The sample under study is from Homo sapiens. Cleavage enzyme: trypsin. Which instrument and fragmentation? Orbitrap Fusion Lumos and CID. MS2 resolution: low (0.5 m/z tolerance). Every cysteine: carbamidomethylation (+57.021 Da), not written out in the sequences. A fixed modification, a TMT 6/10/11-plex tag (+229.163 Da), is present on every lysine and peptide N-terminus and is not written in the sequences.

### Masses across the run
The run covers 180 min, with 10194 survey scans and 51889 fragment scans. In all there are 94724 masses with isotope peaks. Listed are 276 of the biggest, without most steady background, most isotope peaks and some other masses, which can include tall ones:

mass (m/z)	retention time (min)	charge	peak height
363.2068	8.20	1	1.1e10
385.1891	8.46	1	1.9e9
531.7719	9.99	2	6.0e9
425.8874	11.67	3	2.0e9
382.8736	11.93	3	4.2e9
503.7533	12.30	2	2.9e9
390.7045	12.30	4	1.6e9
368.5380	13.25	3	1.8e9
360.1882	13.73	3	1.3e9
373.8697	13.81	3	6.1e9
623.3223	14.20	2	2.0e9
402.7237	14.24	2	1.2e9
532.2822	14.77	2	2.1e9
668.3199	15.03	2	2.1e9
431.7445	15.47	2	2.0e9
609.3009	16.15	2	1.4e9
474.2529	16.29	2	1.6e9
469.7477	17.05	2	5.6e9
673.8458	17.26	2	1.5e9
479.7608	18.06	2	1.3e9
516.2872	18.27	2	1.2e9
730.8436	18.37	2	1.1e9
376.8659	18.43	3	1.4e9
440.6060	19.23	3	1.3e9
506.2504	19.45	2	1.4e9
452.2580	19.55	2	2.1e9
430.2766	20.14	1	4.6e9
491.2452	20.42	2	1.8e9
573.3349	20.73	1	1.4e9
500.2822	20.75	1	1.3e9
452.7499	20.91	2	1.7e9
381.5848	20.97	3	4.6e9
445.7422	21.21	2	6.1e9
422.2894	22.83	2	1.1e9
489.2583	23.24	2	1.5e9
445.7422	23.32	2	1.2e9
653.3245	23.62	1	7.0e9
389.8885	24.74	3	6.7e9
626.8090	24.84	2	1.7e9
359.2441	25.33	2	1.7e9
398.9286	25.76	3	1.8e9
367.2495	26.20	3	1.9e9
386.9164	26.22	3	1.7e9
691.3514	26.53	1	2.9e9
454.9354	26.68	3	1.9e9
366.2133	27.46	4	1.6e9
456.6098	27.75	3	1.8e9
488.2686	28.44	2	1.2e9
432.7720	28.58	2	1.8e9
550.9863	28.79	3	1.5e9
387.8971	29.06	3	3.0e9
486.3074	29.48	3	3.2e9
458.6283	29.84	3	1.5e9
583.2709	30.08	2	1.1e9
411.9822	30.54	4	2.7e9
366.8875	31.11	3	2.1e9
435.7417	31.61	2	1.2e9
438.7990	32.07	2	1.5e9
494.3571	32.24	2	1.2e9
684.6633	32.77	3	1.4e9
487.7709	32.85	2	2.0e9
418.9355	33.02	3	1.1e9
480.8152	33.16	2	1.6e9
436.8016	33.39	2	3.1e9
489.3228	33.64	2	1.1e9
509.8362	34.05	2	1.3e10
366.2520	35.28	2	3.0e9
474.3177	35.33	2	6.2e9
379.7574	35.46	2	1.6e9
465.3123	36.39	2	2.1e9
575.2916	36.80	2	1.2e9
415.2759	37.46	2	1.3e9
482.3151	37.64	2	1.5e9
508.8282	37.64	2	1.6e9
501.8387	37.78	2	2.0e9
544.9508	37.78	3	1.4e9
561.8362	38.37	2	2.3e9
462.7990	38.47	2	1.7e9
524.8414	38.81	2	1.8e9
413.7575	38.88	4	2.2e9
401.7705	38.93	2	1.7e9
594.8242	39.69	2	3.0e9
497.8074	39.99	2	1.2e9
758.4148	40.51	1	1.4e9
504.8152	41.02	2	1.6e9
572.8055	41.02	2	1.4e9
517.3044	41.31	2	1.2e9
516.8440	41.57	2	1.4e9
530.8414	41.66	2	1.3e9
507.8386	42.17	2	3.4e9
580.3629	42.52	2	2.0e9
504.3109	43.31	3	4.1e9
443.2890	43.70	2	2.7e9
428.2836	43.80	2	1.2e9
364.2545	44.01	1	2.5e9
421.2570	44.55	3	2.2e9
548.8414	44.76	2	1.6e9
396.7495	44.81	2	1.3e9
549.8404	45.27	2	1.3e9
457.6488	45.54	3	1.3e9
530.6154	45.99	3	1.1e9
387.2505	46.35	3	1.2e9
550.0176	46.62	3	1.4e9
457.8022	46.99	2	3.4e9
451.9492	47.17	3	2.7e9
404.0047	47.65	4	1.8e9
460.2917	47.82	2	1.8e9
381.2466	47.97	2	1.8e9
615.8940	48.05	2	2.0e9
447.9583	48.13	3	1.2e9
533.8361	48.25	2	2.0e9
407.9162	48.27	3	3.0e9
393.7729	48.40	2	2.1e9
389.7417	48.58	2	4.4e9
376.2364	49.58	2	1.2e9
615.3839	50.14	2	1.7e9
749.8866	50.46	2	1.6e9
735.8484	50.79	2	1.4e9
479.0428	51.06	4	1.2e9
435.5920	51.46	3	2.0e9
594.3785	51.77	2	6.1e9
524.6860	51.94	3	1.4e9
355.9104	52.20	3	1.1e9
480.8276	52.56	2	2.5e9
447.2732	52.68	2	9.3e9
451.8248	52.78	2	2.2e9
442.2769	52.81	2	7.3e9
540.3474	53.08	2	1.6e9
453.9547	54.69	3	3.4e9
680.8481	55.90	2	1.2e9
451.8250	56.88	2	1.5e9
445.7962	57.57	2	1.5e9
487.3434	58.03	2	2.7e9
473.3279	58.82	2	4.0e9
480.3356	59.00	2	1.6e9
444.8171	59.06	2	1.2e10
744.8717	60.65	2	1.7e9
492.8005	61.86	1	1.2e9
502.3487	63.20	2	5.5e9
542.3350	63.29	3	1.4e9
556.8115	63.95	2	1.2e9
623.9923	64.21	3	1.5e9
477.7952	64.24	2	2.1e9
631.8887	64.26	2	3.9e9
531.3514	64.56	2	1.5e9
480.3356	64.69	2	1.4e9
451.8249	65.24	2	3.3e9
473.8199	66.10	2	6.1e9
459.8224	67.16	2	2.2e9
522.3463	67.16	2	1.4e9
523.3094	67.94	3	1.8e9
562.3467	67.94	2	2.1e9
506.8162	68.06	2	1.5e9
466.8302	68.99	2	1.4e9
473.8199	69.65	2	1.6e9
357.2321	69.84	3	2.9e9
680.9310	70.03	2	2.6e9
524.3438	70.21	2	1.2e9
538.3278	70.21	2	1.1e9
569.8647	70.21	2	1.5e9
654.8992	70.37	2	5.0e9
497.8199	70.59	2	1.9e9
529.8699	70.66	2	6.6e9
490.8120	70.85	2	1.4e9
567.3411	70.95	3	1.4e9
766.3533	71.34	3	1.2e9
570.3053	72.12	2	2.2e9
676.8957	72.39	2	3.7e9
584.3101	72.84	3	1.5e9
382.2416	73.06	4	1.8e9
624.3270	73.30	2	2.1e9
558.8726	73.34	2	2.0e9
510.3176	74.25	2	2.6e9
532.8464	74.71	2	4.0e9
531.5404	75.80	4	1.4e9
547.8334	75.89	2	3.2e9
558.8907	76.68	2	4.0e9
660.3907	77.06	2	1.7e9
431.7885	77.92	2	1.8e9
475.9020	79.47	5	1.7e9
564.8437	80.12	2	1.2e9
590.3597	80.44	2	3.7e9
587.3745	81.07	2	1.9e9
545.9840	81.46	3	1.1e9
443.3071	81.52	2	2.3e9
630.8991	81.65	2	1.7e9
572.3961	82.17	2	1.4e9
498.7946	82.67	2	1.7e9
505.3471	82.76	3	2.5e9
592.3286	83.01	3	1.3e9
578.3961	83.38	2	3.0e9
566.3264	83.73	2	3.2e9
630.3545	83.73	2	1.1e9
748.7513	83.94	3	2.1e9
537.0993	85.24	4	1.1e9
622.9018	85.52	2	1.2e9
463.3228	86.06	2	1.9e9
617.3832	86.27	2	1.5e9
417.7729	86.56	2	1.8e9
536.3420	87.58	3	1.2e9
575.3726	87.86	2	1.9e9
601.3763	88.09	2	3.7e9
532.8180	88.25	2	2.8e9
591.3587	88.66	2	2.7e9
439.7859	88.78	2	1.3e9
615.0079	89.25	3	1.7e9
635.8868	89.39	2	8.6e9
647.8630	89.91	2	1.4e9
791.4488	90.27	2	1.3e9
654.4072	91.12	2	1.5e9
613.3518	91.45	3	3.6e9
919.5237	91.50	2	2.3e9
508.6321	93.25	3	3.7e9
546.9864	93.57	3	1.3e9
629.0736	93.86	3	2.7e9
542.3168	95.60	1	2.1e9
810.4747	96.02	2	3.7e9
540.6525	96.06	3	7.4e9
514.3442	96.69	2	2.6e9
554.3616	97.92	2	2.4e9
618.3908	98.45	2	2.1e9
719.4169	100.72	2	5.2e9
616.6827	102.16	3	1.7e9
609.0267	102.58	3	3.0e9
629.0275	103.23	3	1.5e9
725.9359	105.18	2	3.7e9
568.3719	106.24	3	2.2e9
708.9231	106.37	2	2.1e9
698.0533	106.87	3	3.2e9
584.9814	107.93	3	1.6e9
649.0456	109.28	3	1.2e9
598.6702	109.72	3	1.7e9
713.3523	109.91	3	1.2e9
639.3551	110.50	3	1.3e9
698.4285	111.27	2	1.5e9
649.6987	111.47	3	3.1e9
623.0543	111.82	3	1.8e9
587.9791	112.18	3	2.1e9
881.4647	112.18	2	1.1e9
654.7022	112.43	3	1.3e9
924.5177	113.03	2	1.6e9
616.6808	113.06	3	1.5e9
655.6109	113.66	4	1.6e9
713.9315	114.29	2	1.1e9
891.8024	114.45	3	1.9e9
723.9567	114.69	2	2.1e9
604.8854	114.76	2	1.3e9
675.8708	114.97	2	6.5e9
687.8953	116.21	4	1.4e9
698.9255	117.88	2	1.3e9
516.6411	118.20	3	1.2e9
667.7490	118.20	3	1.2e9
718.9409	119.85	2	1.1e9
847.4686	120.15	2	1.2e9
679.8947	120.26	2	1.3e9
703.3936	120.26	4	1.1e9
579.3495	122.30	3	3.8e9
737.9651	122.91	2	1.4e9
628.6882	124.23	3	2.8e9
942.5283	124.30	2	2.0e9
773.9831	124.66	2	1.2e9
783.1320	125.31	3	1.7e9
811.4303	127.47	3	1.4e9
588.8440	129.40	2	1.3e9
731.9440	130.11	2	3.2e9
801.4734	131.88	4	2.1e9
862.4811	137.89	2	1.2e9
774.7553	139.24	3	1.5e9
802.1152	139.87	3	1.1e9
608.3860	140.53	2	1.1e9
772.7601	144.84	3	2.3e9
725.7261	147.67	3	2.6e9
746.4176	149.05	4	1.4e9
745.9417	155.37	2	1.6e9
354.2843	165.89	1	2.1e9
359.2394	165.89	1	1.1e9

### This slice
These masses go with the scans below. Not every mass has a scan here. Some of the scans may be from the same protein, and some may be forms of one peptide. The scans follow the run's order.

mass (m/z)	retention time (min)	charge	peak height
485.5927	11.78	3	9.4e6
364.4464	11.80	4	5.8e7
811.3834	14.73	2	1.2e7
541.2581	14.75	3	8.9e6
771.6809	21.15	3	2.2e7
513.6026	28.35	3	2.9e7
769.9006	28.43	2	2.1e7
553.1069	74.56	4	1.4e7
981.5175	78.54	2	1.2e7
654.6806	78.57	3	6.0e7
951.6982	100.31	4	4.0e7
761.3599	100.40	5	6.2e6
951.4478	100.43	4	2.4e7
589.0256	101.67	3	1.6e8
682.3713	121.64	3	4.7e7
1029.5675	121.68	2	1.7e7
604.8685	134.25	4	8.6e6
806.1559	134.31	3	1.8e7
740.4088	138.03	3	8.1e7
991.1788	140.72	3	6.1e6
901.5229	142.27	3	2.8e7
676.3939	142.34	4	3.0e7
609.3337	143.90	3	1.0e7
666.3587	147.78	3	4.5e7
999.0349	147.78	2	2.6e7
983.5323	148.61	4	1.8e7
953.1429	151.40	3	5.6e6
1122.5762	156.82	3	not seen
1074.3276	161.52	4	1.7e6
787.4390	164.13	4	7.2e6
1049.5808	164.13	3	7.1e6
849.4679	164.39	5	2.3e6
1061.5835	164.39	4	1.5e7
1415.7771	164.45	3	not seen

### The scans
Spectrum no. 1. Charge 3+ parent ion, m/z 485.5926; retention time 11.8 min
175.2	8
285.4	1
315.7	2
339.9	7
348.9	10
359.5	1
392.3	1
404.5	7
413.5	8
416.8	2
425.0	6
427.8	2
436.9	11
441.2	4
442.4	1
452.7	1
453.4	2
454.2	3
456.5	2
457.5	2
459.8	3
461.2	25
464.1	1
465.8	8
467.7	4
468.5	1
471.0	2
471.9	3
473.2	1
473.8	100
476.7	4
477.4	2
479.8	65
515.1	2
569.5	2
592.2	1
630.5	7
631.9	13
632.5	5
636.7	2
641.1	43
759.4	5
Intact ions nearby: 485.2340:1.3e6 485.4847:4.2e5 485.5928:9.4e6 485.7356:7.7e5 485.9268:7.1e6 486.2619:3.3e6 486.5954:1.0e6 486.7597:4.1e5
Interpreted peaks: 175.2 is y(1), 339.9 is y(5)-H2O^2, 348.9 is y(5)^2, 413.5 is y(6)^2, 436.9 is b(5)^2, 479.8 is precursor-H2O^3, 630.5 is b(3), 631.9 is b(8)-H2O^2, 641.1 is b(8)^2, 759.4 is b(4)
First choice: ERDEIRHDR 98%
Source protein: SNW domain-containing protein 1 (SNW1, Q13573)

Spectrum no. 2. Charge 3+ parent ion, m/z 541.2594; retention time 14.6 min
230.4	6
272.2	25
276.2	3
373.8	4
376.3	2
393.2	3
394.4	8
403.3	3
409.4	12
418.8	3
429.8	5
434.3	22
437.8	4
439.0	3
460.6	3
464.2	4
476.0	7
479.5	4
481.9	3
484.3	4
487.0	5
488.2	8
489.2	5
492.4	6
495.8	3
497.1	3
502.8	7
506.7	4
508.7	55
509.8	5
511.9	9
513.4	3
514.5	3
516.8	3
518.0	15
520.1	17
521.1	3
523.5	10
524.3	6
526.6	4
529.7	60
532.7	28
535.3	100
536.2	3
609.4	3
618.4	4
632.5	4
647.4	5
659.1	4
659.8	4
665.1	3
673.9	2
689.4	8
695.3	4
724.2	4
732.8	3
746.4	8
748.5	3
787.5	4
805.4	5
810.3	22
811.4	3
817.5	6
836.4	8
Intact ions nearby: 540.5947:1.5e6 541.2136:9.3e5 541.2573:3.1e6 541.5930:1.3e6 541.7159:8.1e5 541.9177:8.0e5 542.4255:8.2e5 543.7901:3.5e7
Interpreted peaks: 276.2 is y(2), 409.4 is b(6)^2, 488.2 is b(8)^2, 535.3 is precursor-H2O^3, 632.5 is b(4), 647.4 is y(5), 746.4 is b(5), 748.5 is y(6), 805.4 is y(7), 817.5 is b(6)
First choice: GESENAGTNQETR 98%
Source protein: Serine/arginine-rich splicing factor 4 (SRSF4, Q08170)

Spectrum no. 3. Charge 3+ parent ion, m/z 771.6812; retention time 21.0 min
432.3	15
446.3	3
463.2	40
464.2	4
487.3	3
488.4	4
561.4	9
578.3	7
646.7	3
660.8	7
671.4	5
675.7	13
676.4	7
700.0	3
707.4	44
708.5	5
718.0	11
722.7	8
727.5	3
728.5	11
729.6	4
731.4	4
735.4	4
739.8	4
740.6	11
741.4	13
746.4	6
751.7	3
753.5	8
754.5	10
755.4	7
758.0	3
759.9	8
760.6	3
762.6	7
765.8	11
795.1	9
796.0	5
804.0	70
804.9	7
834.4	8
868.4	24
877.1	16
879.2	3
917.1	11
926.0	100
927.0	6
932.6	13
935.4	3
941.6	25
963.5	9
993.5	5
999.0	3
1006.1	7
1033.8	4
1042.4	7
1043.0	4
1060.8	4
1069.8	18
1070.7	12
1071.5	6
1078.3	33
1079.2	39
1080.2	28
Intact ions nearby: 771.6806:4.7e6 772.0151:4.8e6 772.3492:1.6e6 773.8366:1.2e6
Interpreted peaks: 432.3 is b(2), 446.3 is y(3)-NH3, 463.2 is y(3), 464.2 is y(3) iso1, 561.4 is b(3), 578.3 is y(4), 675.7 is y(9)^2, 707.4 is y(5), 708.5 is y(5) iso1, 718.0 is b(9)^2, 740.6 is y(10)^2, 765.8 is precursor-H2O^3, 795.1 is b(11)-H2O^2, 804.0 is b(11)^2, 834.4 is b(6), 877.1 is y(13)^2, 917.1 is b(13)-H2O^2, 926.0 is b(13)^2, 932.6 is y(14)-H2O^2, 941.6 is y(14)^2, 963.5 is b(7), 993.5 is y(8), 999.0 is y(15)^2, 1006.1 is b(14)^2
First choice: SDESGEEKNGDEDCQR 99%
Source protein: La-related protein 1 (LARP1, Q6PKG0)

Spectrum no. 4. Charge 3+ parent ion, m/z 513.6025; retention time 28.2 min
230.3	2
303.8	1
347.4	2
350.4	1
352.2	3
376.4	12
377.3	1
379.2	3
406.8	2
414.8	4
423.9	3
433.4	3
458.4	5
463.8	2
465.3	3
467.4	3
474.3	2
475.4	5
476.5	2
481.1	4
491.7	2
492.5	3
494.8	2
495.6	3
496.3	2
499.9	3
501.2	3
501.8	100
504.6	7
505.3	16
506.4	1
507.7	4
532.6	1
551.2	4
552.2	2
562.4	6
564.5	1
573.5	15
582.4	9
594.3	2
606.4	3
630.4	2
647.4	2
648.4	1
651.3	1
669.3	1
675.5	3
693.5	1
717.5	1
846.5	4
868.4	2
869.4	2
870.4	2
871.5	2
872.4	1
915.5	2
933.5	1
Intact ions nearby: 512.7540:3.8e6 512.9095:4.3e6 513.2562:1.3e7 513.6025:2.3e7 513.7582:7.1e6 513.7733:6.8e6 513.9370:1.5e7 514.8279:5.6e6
Interpreted peaks: 347.4 is y(4)^2, 376.4 is y(1), 377.3 is y(1) iso1, 423.9 is b(6)^2, 467.4 is b(7)^2, 505.3 is y(2), 506.4 is y(2) iso1, 573.5 is b(9)-H2O^2, 582.4 is b(9)^2, 606.4 is y(3), 675.5 is y(4)-H2O, 846.5 is b(6)
First choice: EAEASESTEK 99%
Source protein: Nucleolar complex protein 3 homolog (NOC3L, Q8WTT2)

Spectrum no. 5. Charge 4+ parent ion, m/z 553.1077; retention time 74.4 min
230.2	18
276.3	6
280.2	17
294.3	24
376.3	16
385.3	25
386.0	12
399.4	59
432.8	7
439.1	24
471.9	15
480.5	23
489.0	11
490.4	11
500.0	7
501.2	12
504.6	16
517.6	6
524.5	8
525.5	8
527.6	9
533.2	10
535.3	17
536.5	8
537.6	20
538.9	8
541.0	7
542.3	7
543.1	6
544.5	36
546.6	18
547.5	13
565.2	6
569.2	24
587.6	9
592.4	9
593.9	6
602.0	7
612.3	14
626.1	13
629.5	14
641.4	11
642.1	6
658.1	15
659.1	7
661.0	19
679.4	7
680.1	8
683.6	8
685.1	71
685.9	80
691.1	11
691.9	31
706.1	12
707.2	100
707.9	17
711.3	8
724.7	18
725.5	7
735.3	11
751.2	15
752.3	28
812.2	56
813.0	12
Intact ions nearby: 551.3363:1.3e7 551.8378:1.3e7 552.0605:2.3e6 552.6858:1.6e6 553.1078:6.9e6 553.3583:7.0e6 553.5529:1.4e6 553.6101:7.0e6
Interpreted peaks: 294.3 is b(1)^2, 376.3 is y(1), 399.4 is b(3)^2, 480.5 is y(4)^2, 504.6 is b(5)^2, 537.6 is y(5)^2, 569.2 is b(6)^2 or b(9)^3, 602.0 is y(6)^2, 626.1 is b(7)^2, 707.2 is y(8)^2, 812.2 is y(10)^2
First choice: KPIPLENPKEK 98%
Source protein: Nucleolar complex protein 3 homolog (NOC3L, Q8WTT2)

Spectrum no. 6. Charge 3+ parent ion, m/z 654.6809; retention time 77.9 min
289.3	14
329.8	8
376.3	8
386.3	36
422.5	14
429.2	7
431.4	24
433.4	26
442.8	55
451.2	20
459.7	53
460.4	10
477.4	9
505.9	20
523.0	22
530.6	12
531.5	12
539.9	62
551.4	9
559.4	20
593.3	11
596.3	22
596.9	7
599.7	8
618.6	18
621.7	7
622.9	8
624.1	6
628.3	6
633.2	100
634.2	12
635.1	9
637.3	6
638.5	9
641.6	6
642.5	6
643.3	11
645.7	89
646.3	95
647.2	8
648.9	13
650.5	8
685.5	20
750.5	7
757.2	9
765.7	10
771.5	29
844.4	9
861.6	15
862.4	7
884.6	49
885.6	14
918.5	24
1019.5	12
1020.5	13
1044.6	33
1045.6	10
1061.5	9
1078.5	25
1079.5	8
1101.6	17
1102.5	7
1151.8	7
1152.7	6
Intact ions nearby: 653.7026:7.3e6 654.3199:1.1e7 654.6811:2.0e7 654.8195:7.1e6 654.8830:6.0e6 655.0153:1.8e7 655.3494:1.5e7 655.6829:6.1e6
Interpreted peaks: 289.3 is a(1), 329.8 is b(5)^2, 376.3 is y(1), 386.3 is b(6)^2, 431.4 is y(6)^2, 433.4 is y(2), 442.8 is b(7)^2, 459.7 is y(7)^2, 523.0 is b(8)^2, 539.9 is y(8)^2, 551.4 is b(9)^2, 559.4 is b(4), 593.3 is y(3), 596.3 is y(9)^2, 648.9 is precursor-H2O^3, 650.5 is y(4), 685.5 is b(12)^2, 750.5 is y(12)-H2O^2, 765.7 is b(13)^2, 771.5 is b(6), 861.6 is y(6), 862.4 is y(6) iso1, 884.6 is b(7), 885.6 is b(7) iso1, 918.5 is y(7), 1044.6 is b(8), 1045.6 is b(8) iso1, 1061.5 is y(8)-NH3, 1078.5 is y(8), 1079.5 is y(8) iso1, 1101.6 is b(9), 1102.5 is b(9) iso1
First choice: SGANVLICGPNGCGK 99%
Source protein: ATP-binding cassette sub-family D member 3 (ABCD3, P28288)

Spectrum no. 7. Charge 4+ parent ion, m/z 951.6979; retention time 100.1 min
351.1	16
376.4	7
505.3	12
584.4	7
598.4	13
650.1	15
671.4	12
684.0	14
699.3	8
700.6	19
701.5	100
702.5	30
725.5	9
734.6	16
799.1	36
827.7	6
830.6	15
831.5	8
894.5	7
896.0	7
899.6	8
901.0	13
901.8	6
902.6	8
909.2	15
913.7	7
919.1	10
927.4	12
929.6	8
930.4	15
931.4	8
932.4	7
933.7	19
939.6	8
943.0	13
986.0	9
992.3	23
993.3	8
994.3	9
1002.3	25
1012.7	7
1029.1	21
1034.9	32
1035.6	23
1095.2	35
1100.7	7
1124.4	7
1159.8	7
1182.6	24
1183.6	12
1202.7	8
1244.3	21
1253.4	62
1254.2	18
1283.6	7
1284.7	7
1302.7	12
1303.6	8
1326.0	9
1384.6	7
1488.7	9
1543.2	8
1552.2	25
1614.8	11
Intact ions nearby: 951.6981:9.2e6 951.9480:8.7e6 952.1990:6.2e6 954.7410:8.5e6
Interpreted peaks: 376.4 is y(1), 505.3 is y(2), 584.4 is b(4), 650.1 is y(9)^2, 671.4 is b(5), 700.6 is y(10)^2, 701.5 is y(4), 702.5 is y(4) iso1, 827.7 is b(15)-H2O^2, 830.6 is y(5), 831.5 is y(5) iso1, 901.0 is b(16)^2, 909.2 is y(13)^2, 929.6 is b(17)^2, 994.3 is b(18)^2, 1002.3 is y(15)^2, 1012.7 is b(8), 1095.2 is y(17)^2, 1159.8 is y(18)^2, 1182.6 is b(10), 1183.6 is b(10) iso1, 1202.7 is b(21)^2, 1244.3 is b(22)-H2O^2, 1253.4 is b(22)^2, 1283.6 is b(11), 1284.7 is b(11) iso1, 1384.6 is b(12), 1614.8 is b(14)
First choice: GPAESPDEGITTTEGEGECEQTPEELEPVEK picked at isotope +1 85%
Source protein: Microtubule-associated protein 1B (MAP1B, P46821)

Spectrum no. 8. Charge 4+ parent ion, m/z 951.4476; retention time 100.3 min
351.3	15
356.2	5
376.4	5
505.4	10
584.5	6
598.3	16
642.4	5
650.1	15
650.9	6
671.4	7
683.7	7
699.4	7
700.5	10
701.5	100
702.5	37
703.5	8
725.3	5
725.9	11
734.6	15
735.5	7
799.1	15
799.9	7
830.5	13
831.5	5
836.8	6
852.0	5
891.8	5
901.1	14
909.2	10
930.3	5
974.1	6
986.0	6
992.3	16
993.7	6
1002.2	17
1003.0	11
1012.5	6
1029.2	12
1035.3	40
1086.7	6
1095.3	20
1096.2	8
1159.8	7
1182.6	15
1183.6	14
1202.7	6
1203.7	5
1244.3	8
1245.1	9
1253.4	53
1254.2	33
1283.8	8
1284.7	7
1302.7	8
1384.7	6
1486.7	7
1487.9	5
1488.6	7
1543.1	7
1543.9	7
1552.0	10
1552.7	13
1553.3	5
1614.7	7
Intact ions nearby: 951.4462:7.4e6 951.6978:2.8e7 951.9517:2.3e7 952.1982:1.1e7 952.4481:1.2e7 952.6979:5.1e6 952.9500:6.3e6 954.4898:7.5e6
Interpreted peaks: 351.3 is y(4)^2, 356.2 is a(2), 376.4 is y(1), 505.4 is y(2), 584.5 is b(4), 650.1 is y(9)^2, 671.4 is b(5), 700.5 is y(10)^2, 701.5 is y(4), 702.5 is y(4) iso1, 830.5 is y(5), 831.5 is y(5) iso1, 901.1 is b(16)^2, 909.2 is y(13)^2, 1002.2 is y(15)^2, 1012.5 is b(8), 1095.3 is y(17)^2, 1159.8 is y(18)^2, 1182.6 is b(10), 1202.7 is b(21)^2, 1253.4 is b(22)^2, 1283.8 is b(11), 1284.7 is b(11) iso1, 1384.7 is b(12), 1552.0 is b(27)^2, 1614.7 is b(14)
First choice: GPAESPDEGITTTEGEGECEQTPEELEPVEK 99%
Source protein: Microtubule-associated protein 1B (MAP1B, P46821)

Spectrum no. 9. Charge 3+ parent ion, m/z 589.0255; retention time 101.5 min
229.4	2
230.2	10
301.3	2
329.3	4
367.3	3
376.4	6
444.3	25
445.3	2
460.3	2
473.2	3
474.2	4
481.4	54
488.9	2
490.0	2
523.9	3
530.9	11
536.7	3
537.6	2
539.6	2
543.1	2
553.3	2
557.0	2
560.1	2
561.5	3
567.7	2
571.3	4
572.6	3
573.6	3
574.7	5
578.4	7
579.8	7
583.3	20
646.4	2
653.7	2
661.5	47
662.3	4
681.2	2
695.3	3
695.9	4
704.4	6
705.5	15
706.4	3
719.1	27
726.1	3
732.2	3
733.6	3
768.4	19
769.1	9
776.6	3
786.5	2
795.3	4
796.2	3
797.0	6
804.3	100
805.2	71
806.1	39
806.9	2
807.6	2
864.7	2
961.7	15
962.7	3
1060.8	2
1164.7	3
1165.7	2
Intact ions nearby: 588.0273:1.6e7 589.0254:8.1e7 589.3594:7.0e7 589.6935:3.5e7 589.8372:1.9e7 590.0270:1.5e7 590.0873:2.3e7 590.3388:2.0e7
Interpreted peaks: 301.3 is a(1), 329.3 is b(1), 376.4 is y(1), 444.3 is b(2), 445.3 is b(2) iso1, 481.4 is y(4)^2, 530.9 is y(5)^2, 583.3 is precursor-H2O^3, 661.5 is y(7)^2, 705.5 is b(4), 706.4 is b(4) iso1, 719.1 is y(8)^2, 733.6 is y(2), 804.3 is b(5), 961.7 is y(4), 962.7 is y(4) iso1, 1060.8 is y(5)
First choice: VDFNVPMKK 99%
Source protein: Phosphoglycerate kinase 2 (PGK2, P07205)

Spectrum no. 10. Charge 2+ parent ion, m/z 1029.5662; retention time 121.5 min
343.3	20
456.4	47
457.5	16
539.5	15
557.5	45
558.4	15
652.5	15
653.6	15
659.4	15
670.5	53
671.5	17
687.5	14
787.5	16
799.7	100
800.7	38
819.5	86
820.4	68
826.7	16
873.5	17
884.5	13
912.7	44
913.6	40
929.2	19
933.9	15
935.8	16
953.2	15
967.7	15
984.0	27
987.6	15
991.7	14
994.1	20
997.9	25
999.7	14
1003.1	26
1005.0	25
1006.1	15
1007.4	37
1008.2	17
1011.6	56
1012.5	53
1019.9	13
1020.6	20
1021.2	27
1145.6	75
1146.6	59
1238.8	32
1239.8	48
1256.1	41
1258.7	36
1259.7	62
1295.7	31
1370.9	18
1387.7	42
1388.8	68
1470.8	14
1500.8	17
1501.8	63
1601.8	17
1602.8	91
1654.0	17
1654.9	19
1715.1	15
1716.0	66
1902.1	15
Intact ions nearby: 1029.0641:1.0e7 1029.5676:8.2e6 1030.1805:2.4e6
Interpreted peaks: 343.3 is b(1), 456.4 is b(2), 457.5 is b(2) iso1, 539.5 is b(3)-H2O, 557.5 is b(3), 558.4 is b(3) iso1, 652.5 is b(4)-H2O, 659.4 is y(6), 670.5 is b(4), 671.5 is b(4) iso1, 799.7 is b(5), 800.7 is b(5) iso1, 819.5 is y(7), 912.7 is b(6), 1145.6 is y(10), 1146.6 is y(10) iso1, 1238.8 is b(9), 1258.7 is y(11), 1387.7 is y(12), 1500.8 is y(13), 1601.8 is y(14), 1654.0 is b(13), 1654.9 is b(13) iso1, 1715.1 is y(15)
First choice: LITIEINPDCAAITQR picked at isotope +1 90%
Source protein: Catechol O-methyltransferase (COMT, P21964)

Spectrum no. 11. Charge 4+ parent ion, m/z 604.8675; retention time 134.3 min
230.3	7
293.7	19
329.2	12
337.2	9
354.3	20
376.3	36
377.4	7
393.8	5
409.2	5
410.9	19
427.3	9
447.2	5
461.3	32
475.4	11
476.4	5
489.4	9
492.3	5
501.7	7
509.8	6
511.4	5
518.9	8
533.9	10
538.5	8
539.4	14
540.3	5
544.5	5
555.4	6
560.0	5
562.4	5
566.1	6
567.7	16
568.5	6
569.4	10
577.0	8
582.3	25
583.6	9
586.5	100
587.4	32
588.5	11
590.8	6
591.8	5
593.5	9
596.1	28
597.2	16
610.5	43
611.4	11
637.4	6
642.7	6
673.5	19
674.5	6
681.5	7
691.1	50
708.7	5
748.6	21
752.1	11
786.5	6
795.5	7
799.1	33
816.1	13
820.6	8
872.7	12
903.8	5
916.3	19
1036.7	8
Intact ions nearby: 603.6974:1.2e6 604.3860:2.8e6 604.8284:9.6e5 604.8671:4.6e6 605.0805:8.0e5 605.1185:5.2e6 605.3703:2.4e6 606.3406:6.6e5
Interpreted peaks: 293.7 is y(3)^2, 329.2 is b(1), 337.2 is y(4)^2, 354.3 is b(5)^2, 376.3 is y(1), 377.4 is y(1) iso1, 393.8 is y(5)^2, 410.9 is b(6)^2, 461.3 is b(7)^2, 489.4 is y(2), 511.4 is a(3), 518.9 is b(8)^2, 539.4 is b(3), 540.3 is b(3) iso1, 567.7 is b(9)^2, 569.4 is y(3)-NH3, 586.5 is y(3), 587.4 is y(3) iso1, 610.5 is b(4), 611.4 is b(4) iso1, 673.5 is y(4), 674.5 is y(4) iso1, 691.1 is y(10)^2, 748.6 is y(11)^2, 752.1 is b(12)^2, 786.5 is y(5), 799.1 is y(12)^2, 816.1 is b(13)^2, 820.6 is b(6), 872.7 is b(14)^2, 916.3 is b(15)^2, 1036.7 is b(8)
First choice: VPLAPITDPQQLQLSPLK 99%
Source protein: Ribonucleoside-diphosphate reductase subunit M2 (RRM2, P31350)

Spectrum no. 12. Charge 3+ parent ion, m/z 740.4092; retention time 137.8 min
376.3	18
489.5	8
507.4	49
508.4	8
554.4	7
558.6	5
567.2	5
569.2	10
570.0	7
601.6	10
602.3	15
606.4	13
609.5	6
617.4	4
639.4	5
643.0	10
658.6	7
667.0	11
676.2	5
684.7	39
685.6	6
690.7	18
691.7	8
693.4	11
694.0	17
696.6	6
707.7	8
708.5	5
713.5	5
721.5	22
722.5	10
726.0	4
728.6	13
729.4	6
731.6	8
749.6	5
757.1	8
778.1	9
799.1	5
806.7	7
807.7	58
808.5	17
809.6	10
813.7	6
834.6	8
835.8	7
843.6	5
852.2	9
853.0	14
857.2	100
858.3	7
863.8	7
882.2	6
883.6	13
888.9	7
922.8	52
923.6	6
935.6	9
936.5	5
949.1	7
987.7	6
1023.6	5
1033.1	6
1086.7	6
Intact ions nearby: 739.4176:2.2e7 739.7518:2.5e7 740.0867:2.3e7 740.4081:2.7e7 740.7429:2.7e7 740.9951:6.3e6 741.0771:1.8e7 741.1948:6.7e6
Interpreted peaks: 376.3 is y(1), 507.4 is y(2), 508.4 is y(2) iso1, 569.2 is b(8)^2, 606.4 is y(3), 643.0 is b(9)^2, 684.7 is b(10)-H2O^2, 693.4 is b(10)^2, 721.5 is y(4), 722.5 is y(4) iso1, 807.7 is b(12)^2, 834.6 is y(5), 857.2 is b(13)^2, 922.8 is b(14)^2, 935.6 is y(6), 936.5 is y(6) iso1
First choice: THVDILNDFTLDVMK 99%
Source protein: Uridine 5'-monophosphate synthase (UMPS, P11172)

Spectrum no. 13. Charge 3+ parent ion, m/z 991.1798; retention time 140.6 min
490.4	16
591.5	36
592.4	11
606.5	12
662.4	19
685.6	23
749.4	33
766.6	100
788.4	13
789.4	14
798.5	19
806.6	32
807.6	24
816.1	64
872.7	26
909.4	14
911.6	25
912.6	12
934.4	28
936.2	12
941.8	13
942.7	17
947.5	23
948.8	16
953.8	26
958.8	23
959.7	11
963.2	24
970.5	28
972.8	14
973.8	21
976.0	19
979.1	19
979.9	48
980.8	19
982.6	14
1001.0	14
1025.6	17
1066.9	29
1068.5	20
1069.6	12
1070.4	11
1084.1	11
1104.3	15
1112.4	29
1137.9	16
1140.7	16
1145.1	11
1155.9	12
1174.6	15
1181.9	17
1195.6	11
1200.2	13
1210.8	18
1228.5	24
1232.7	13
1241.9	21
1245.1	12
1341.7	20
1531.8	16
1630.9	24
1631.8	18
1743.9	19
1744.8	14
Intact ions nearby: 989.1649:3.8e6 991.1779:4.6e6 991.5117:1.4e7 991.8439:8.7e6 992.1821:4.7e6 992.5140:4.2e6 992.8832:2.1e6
Interpreted peaks: 490.4 is y(2), 591.5 is y(3), 592.4 is y(3) iso1, 662.4 is y(4), 685.6 is b(4), 749.4 is y(5), 766.6 is b(12)^2, 798.5 is b(5), 806.6 is y(6), 816.1 is b(13)^2, 872.7 is b(14)^2, 911.6 is b(6), 912.6 is b(6) iso1, 953.8 is y(7), 1001.0 is b(16)-H2O^2, 1025.6 is b(7), 1068.5 is y(8), 1069.6 is y(8) iso1, 1112.4 is b(18)^2, 1140.7 is b(8), 1155.9 is b(19)^2, 1228.5 is y(9), 1232.7 is b(21)-H2O^2, 1241.9 is b(21)^2, 1341.7 is y(10), 1531.8 is b(12), 1630.9 is b(13), 1631.8 is b(13) iso1, 1743.9 is b(14), 1744.8 is b(14) iso1
First choice: VENILLNDGGNYVLCDFGSATNK 99%
Source protein: BMP-2-inducible protein kinase (BMP2K, Q9NSY1)

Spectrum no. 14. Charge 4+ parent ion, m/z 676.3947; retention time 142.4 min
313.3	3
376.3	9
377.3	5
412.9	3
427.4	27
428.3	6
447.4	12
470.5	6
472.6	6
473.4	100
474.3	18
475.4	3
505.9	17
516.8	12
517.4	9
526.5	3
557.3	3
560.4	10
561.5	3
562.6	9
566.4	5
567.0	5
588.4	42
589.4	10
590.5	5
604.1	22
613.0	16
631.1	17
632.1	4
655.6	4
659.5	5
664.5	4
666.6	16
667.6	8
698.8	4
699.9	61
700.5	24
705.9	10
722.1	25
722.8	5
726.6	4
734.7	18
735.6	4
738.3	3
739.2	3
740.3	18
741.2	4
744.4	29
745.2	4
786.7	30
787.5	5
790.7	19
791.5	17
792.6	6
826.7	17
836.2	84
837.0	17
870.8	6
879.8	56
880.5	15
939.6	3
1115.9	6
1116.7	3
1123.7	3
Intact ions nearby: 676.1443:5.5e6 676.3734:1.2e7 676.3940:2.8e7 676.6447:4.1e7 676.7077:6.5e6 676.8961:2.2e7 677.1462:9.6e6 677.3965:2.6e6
Interpreted peaks: 376.3 is y(1), 473.4 is y(2), 474.3 is y(2) iso1, 505.9 is b(8)^2, 516.8 is y(5)^2, 562.6 is b(9)^2, 566.4 is y(6)^2, 588.4 is y(3), 589.4 is y(3) iso1, 604.1 is b(10)-H2O^2, 613.0 is b(10)^2, 631.1 is y(7)^2, 666.6 is y(8)^2, 722.1 is b(12)^2, 740.3 is y(9)^2, 786.7 is b(13)^2, 790.7 is y(10)^2, 836.2 is b(14)^2, 879.8 is b(15)^2, 939.6 is b(7), 1123.7 is b(9)
First choice: ELPLAADALTFAEVSKDPK 99%
Source protein: Plakophilin-3 (PKP3, Q9Y446)

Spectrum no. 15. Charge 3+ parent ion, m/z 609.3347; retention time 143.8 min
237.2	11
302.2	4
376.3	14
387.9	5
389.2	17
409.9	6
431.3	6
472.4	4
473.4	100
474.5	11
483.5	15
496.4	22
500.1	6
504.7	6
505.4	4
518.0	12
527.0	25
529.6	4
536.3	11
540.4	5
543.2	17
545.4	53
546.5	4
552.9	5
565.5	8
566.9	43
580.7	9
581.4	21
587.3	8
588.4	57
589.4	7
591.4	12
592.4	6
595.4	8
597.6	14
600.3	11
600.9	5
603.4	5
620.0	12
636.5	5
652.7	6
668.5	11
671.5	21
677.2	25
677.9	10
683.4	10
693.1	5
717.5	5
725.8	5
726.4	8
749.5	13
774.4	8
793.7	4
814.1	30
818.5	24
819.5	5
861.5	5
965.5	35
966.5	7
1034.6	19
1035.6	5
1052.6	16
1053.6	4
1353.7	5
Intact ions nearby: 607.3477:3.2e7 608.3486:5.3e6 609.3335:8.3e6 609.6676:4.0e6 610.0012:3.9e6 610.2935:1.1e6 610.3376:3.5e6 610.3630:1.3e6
Interpreted peaks: 237.2 is y(2)^2, 376.3 is y(1), 387.9 is y(4)^2, 409.9 is b(5)^2, 431.3 is y(5)^2, 473.4 is y(2), 474.5 is y(2) iso1, 483.5 is b(6)^2, 504.7 is y(6)^2, 518.0 is b(7)-H2O^2, 527.0 is b(7)^2, 588.4 is y(3), 589.4 is y(3) iso1, 603.4 is precursor-H2O^3, 620.0 is b(8)^2, 668.5 is b(9)-H2O^2, 671.5 is b(4), 677.2 is b(9)^2, 774.4 is y(4), 818.5 is b(5), 819.5 is b(5) iso1, 861.5 is y(5), 965.5 is b(6), 966.5 is b(6) iso1, 1034.6 is b(7)-H2O, 1052.6 is b(7), 1053.6 is b(7) iso1, 1353.7 is b(9)
First choice: DLNVFFSWDPK 99%
Source protein: N-alpha-acetyltransferase 25, NatB auxiliary subunit (NAA25, Q14CX7)

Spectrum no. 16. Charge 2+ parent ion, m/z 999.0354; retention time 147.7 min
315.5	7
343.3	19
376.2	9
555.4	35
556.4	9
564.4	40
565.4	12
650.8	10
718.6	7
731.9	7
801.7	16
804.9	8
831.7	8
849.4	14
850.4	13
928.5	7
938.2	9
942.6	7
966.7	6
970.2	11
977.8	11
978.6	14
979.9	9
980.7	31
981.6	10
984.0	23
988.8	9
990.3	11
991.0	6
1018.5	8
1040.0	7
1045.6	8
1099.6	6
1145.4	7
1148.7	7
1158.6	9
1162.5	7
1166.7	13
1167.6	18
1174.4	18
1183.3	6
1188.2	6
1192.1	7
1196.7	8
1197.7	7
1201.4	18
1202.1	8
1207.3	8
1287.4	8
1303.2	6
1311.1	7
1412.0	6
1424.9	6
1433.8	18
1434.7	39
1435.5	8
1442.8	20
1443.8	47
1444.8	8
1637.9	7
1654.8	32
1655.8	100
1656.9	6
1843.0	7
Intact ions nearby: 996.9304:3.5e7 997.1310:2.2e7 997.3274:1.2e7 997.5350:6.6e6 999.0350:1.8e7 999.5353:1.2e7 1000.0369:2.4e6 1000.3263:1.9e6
Interpreted peaks: 343.3 is b(1), 376.2 is y(1), 555.4 is b(3), 556.4 is b(3) iso1, 564.4 is y(3), 565.4 is y(3) iso1, 718.6 is b(4), 849.4 is y(6), 980.7 is y(7), 981.6 is y(7) iso1, 990.3 is precursor-H2O^2, 1148.7 is b(7), 1166.7 is y(8), 1424.9 is y(10)-H2O, 1433.8 is b(10), 1442.8 is y(10), 1637.9 is y(12)-NH3, 1654.8 is y(12)
First choice: IPDYLWMGLDGMK 99%
Source protein: Lanosterol synthase (LSS, P48449)

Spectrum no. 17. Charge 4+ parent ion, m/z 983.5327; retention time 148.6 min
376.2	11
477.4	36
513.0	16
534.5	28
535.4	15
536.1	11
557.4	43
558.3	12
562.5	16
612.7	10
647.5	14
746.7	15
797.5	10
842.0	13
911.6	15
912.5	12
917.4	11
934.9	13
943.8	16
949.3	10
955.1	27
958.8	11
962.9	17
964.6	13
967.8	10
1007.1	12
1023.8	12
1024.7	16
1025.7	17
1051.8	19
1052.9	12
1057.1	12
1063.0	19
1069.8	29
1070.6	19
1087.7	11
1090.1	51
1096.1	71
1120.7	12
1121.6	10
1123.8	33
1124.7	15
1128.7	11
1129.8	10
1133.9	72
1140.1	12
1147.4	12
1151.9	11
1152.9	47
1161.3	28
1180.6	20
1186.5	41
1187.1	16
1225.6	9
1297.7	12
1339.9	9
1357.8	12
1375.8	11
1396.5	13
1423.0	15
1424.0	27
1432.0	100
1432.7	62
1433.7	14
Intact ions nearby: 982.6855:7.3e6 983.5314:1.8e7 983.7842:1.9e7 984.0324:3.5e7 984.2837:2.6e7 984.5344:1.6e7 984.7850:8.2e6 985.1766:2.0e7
Interpreted peaks: 376.2 is y(1), 477.4 is y(2), 534.5 is y(3), 557.4 is b(3), 558.3 is b(3) iso1, 647.5 is y(4), 746.7 is y(5), 911.6 is b(7), 943.8 is y(15)^2, 1023.8 is b(17)^2, 1024.7 is b(8), 1051.8 is y(8)-H2O, 1052.9 is y(8)-H2O iso1, 1069.8 is y(8), 1070.6 is y(8) iso1, 1087.7 is b(18)^2, 1123.8 is b(9), 1124.7 is b(9) iso1, 1161.3 is b(19)^2, 1423.0 is b(24)-H2O^2, 1432.0 is b(24)^2
First choice: DLVPTGVLVTNGDYDQEQFADNQIPLLVIGTK 90%
Source protein: Rab-like protein 3 (RABL3, Q5HYI8)

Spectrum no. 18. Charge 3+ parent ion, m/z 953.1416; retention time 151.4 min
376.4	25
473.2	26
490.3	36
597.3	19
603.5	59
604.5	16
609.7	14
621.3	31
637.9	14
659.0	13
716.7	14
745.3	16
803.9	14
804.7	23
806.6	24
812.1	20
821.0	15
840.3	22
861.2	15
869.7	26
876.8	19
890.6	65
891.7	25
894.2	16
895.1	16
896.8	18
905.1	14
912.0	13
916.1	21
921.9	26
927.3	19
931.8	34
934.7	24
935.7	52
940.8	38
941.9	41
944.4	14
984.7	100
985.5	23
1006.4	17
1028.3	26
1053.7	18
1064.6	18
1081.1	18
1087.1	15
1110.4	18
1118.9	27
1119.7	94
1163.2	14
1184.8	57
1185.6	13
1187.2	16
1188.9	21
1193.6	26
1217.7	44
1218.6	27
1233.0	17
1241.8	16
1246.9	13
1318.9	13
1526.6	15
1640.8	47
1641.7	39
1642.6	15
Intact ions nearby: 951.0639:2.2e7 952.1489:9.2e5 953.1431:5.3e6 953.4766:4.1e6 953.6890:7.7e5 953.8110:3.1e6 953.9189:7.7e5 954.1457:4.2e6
Interpreted peaks: 376.4 is y(1), 490.3 is y(2), 603.5 is y(3), 604.5 is y(3) iso1, 806.6 is b(5), 812.1 is b(12)-H2O^2, 821.0 is b(12)^2, 869.7 is b(13)^2, 890.6 is y(6), 891.7 is y(6) iso1, 984.7 is b(15)^2, 1028.3 is b(16)^2, 1064.6 is b(7), 1184.8 is b(19)^2, 1193.6 is b(8), 1217.7 is y(9), 1218.6 is y(9) iso1, 1241.8 is b(20)^2, 1526.6 is b(11), 1640.8 is b(12), 1641.7 is b(12) iso1
First choice: NMALFEEEMDSNPMVSSLLNK 99%
Source protein: Solute carrier family 12 member 7 (SLC12A7, Q9Y666)

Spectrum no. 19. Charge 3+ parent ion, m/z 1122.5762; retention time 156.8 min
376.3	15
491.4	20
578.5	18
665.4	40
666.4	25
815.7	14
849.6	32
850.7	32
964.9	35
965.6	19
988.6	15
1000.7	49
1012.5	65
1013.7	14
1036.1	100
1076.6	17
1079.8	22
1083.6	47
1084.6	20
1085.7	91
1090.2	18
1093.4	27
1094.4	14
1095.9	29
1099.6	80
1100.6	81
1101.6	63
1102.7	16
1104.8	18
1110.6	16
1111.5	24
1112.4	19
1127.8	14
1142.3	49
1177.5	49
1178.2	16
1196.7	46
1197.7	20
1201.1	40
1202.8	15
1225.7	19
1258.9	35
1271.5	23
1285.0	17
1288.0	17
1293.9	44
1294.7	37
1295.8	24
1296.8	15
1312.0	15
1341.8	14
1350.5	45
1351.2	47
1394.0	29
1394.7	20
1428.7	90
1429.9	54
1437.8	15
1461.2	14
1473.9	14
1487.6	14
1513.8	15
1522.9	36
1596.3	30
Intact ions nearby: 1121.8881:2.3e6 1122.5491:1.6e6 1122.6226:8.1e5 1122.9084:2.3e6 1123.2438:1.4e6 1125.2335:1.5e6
Interpreted peaks: 665.4 is b(5)-H2O, 815.7 is b(13)^2, 849.6 is y(7), 964.9 is b(16)^2, 1000.7 is b(17)^2, 1012.5 is y(8), 1013.7 is y(8) iso1, 1036.1 is b(18)^2, 1076.6 is b(19)-H2O^2, 1083.6 is y(9), 1084.6 is y(9) iso1, 1085.7 is b(19)^2, 1142.3 is b(20)^2, 1177.5 is b(21)^2, 1196.7 is y(10), 1197.7 is y(10) iso1, 1258.9 is b(22)^2, 1437.8 is y(13), 1513.8 is b(27)-H2O^2, 1522.9 is b(27)^2, 1596.3 is b(28)^2
First choice: ASHSASYPWEGLNALDAAVLAYNNLSVFR 90%
Source protein: Xaa-Arg dipeptidase (PM20D2, Q8IYS1)

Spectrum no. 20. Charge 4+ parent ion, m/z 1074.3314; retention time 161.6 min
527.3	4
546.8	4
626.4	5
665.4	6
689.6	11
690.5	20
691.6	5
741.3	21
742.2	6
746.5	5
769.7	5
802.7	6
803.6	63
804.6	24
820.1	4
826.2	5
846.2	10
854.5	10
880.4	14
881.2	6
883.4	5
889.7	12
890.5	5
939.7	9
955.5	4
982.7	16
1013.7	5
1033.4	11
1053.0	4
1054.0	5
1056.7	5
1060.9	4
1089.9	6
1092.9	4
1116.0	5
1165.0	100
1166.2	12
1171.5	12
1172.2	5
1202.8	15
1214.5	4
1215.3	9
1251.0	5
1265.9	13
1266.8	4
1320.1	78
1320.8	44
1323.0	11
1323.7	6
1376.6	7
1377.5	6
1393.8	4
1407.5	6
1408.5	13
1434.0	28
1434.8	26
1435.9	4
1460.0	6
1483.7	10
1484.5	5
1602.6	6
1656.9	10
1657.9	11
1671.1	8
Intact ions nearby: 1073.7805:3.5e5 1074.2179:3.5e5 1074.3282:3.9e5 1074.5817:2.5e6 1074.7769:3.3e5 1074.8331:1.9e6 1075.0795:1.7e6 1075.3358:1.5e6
Interpreted peaks: 690.5 is b(4), 691.6 is b(4) iso1, 802.7 is y(12)^2, 803.6 is b(5), 804.6 is b(5) iso1, 846.2 is y(13)^2, 880.4 is y(22)^3, 889.7 is y(14)^2, 955.5 is y(7), 982.7 is y(16)^2, 1033.4 is y(17)^2, 1089.9 is y(18)^2, 1165.0 is y(30)^3, 1171.5 is y(19)^2, 1320.1 is y(22)^2, 1376.6 is y(23)^2, 1393.8 is b(24)-H2O^2, 1434.0 is y(24)^2, 1483.7 is y(25)^2, 1656.9 is b(13), 1657.9 is b(13) iso1
First choice: AEFILPN[+0.9840]GQEVDLPISYLTSVSSLIVWHPANPAEK 65% or AEFILPNGQ[+0.9840]EVDLPISYLTSVSSLIVWHPANPAEK 5%
The site of the modification is ambiguous.
Source protein: Microtubule-associated protein 1B (MAP1B, P46821), if the peptide is right

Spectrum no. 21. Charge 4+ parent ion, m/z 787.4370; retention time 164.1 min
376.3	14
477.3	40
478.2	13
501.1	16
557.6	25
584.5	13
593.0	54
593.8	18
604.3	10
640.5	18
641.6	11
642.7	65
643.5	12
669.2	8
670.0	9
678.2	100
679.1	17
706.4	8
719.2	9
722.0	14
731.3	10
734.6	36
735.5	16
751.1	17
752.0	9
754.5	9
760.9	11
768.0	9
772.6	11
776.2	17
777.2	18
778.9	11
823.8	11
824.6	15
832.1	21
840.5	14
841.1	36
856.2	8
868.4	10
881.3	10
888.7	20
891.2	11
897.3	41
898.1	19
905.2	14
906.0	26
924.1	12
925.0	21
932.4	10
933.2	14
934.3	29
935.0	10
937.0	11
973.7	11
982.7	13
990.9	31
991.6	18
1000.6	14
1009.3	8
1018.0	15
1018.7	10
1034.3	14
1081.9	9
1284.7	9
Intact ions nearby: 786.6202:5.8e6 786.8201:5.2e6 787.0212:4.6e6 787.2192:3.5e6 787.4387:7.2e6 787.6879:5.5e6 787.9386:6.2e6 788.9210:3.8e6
Interpreted peaks: 376.3 is y(1), 477.3 is y(2), 478.2 is y(2) iso1, 584.5 is y(8)^2, 593.0 is b(9)^2, 640.5 is y(3), 678.2 is b(11)^2, 734.6 is b(12)^2, 754.5 is y(4), 840.5 is y(13)^2, 856.2 is b(14)^2, 868.4 is y(5), 897.3 is y(14)^2, 932.4 is y(15)^2, 934.3 is b(16)^2, 990.9 is b(17)^2, 1000.6 is b(7), 1018.0 is y(17)^2, 1034.3 is b(18)^2
First choice: AELAEQEIAVALQDVGISLVNNYTK 99%
Source protein: Intermembrane lipid transfer protein VPS13A (VPS13A, Q96RL7)

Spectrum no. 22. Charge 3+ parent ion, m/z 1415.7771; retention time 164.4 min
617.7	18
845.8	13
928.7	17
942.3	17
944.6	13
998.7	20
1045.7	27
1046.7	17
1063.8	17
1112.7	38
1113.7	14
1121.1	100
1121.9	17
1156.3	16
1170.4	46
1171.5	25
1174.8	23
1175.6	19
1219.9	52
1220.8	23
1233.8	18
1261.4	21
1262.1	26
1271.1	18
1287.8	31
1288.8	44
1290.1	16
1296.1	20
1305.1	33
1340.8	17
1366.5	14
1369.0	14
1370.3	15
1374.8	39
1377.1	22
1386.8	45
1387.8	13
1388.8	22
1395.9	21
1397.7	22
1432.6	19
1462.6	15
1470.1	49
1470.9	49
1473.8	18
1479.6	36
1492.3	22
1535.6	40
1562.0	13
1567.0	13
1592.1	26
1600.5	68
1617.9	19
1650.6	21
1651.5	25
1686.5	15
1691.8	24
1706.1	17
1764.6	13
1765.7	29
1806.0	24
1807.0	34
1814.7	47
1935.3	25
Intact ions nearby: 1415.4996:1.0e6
Interpreted peaks: 617.7 is y(3), 845.8 is y(5), 944.6 is y(6), 998.7 is b(7), 1045.7 is y(7), 1046.7 is y(7) iso1, 1063.8 is b(17)^2, 1121.1 is b(18)^2, 1170.4 is b(19)^2, 1174.8 is y(8), 1175.6 is y(8) iso1, 1219.9 is b(20)^2, 1271.1 is b(21)^2, 1287.8 is y(9), 1386.8 is y(10), 1387.8 is y(10) iso1, 1473.8 is y(11), 1479.6 is b(26)^2, 1535.6 is b(27)^2, 1600.5 is b(28)^2, 1617.9 is y(13), 1806.0 is y(15), 1807.0 is y(15) iso1, 1814.7 is b(32)^2, 1935.3 is b(34)^2
First choice: RLVEGTIN[+0.9840]PGETCLIIEDVVTSGSSVLETVEVLQK picked at isotope +1 90%
Source protein: Uridine 5'-monophosphate synthase (UMPS, P11172)

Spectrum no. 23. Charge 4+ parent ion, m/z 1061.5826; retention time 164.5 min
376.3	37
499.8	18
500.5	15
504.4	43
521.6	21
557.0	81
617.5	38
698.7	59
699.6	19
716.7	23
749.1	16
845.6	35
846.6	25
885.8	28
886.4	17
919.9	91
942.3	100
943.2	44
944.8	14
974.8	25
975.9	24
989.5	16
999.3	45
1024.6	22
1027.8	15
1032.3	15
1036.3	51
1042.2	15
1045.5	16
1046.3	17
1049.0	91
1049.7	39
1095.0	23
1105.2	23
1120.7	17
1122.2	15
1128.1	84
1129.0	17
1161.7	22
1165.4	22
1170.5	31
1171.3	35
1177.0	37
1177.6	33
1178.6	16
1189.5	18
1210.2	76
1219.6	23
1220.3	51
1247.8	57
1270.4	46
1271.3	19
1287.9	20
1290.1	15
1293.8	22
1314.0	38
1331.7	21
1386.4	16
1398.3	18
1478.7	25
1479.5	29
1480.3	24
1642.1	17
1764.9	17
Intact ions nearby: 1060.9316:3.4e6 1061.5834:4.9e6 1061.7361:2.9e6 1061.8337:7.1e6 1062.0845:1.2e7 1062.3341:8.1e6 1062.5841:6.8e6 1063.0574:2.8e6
Interpreted peaks: 376.3 is y(1), 499.8 is b(7)^2, 504.4 is y(2), 557.0 is b(8)^2, 617.5 is y(3), 698.7 is b(11)^2, 716.7 is y(4), 749.1 is b(12)^2, 845.6 is y(5), 885.8 is b(14)^2 or b(6), 942.3 is b(15)^2, 944.8 is y(6), 1027.8 is y(7)-H2O, 1120.7 is b(18)^2, 1170.5 is b(19)^2, 1219.6 is b(20)^2, 1270.4 is b(21)^2, 1287.9 is y(9), 1314.0 is b(22)^2, 1478.7 is b(26)^2, 1764.9 is b(31)^2
First choice: RLVEGTINPGETCLIIEDVVTSGSSVLETVEVLQK 99%
Source protein: Uridine 5'-monophosphate synthase (UMPS, P11172)

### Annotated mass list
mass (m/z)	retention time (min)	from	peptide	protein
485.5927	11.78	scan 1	ERDEIRHDR	SNW1
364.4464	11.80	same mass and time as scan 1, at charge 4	ERDEIRHDR	SNW1
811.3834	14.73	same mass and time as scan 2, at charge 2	GESENAGTNQETR	SRSF4
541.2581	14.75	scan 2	GESENAGTNQETR	SRSF4
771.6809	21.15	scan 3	SDESGEEKNGDEDCQR	LARP1
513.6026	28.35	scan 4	EAEASESTEK	NOC3L
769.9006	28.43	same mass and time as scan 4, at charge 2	EAEASESTEK	NOC3L
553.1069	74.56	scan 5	KPIPLENPKEK	NOC3L
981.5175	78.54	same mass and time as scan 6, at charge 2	SGANVLICGPNGCGK	ABCD3
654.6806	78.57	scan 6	SGANVLICGPNGCGK	ABCD3
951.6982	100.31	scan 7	GPAESPDEGITTTEGEGECEQTPEELEPVEK picked at isotope +1	MAP1B
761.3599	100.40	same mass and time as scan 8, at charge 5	GPAESPDEGITTTEGEGECEQTPEELEPVEK	MAP1B
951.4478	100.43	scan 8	GPAESPDEGITTTEGEGECEQTPEELEPVEK	MAP1B
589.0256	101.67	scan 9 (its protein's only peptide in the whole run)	VDFNVPMKK	PGK2 (rests on one peptide)
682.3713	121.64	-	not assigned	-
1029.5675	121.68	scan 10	LITIEINPDCAAITQR picked at isotope +1	COMT
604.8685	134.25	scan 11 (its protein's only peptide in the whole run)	VPLAPITDPQQLQLSPLK	RRM2 (rests on one peptide)
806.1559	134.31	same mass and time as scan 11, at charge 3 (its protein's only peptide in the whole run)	VPLAPITDPQQLQLSPLK	RRM2 (rests on one peptide)
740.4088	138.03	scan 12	THVDILNDFTLDVMK	UMPS
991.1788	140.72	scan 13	VENILLNDGGNYVLCDFGSATNK	BMP2K
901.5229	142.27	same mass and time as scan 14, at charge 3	ELPLAADALTFAEVSKDPK	PKP3
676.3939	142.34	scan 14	ELPLAADALTFAEVSKDPK	PKP3
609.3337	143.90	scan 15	DLNVFFSWDPK	NAA25
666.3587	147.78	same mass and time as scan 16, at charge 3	IPDYLWMGLDGMK	LSS
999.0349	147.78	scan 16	IPDYLWMGLDGMK	LSS
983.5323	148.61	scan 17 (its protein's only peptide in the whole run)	DLVPTGVLVTNGDYDQEQFADNQIPLLVIGTK	RABL3 (rests on one peptide)
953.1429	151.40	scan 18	NMALFEEEMDSNPMVSSLLNK	SLC12A7
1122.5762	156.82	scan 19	ASHSASYPWEGLNALDAAVLAYNNLSVFR	PM20D2
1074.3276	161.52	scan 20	AEFILPN[+0.9840]GQEVDLPISYLTSVSSLIVWHPANPAEK (uncertain)	MAP1B, if the peptide is right
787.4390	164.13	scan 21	AELAEQEIAVALQDVGISLVNNYTK	VPS13A
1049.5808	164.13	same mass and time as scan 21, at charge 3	AELAEQEIAVALQDVGISLVNNYTK	VPS13A
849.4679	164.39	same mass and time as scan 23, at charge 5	RLVEGTINPGETCLIIEDVVTSGSSVLETVEVLQK	UMPS
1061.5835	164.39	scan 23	RLVEGTINPGETCLIIEDVVTSGSSVLETVEVLQK	UMPS
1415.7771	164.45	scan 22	RLVEGTIN[+0.9840]PGETCLIIEDVVTSGSSVLETVEVLQK picked at isotope +1	UMPS

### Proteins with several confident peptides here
- Scans 4 and 5: 2 peptides of Nucleolar complex protein 3 homolog (NOC3L, Q8WTT2). These scans cover residues 60-70 and 477-486 of its 800 residues.
- Scans 12, 22 and 23: 2 peptides of Uridine 5'-monophosphate synthase (UMPS, P11172). These scans cover residues 107-141 and 282-296 of its 480 residues.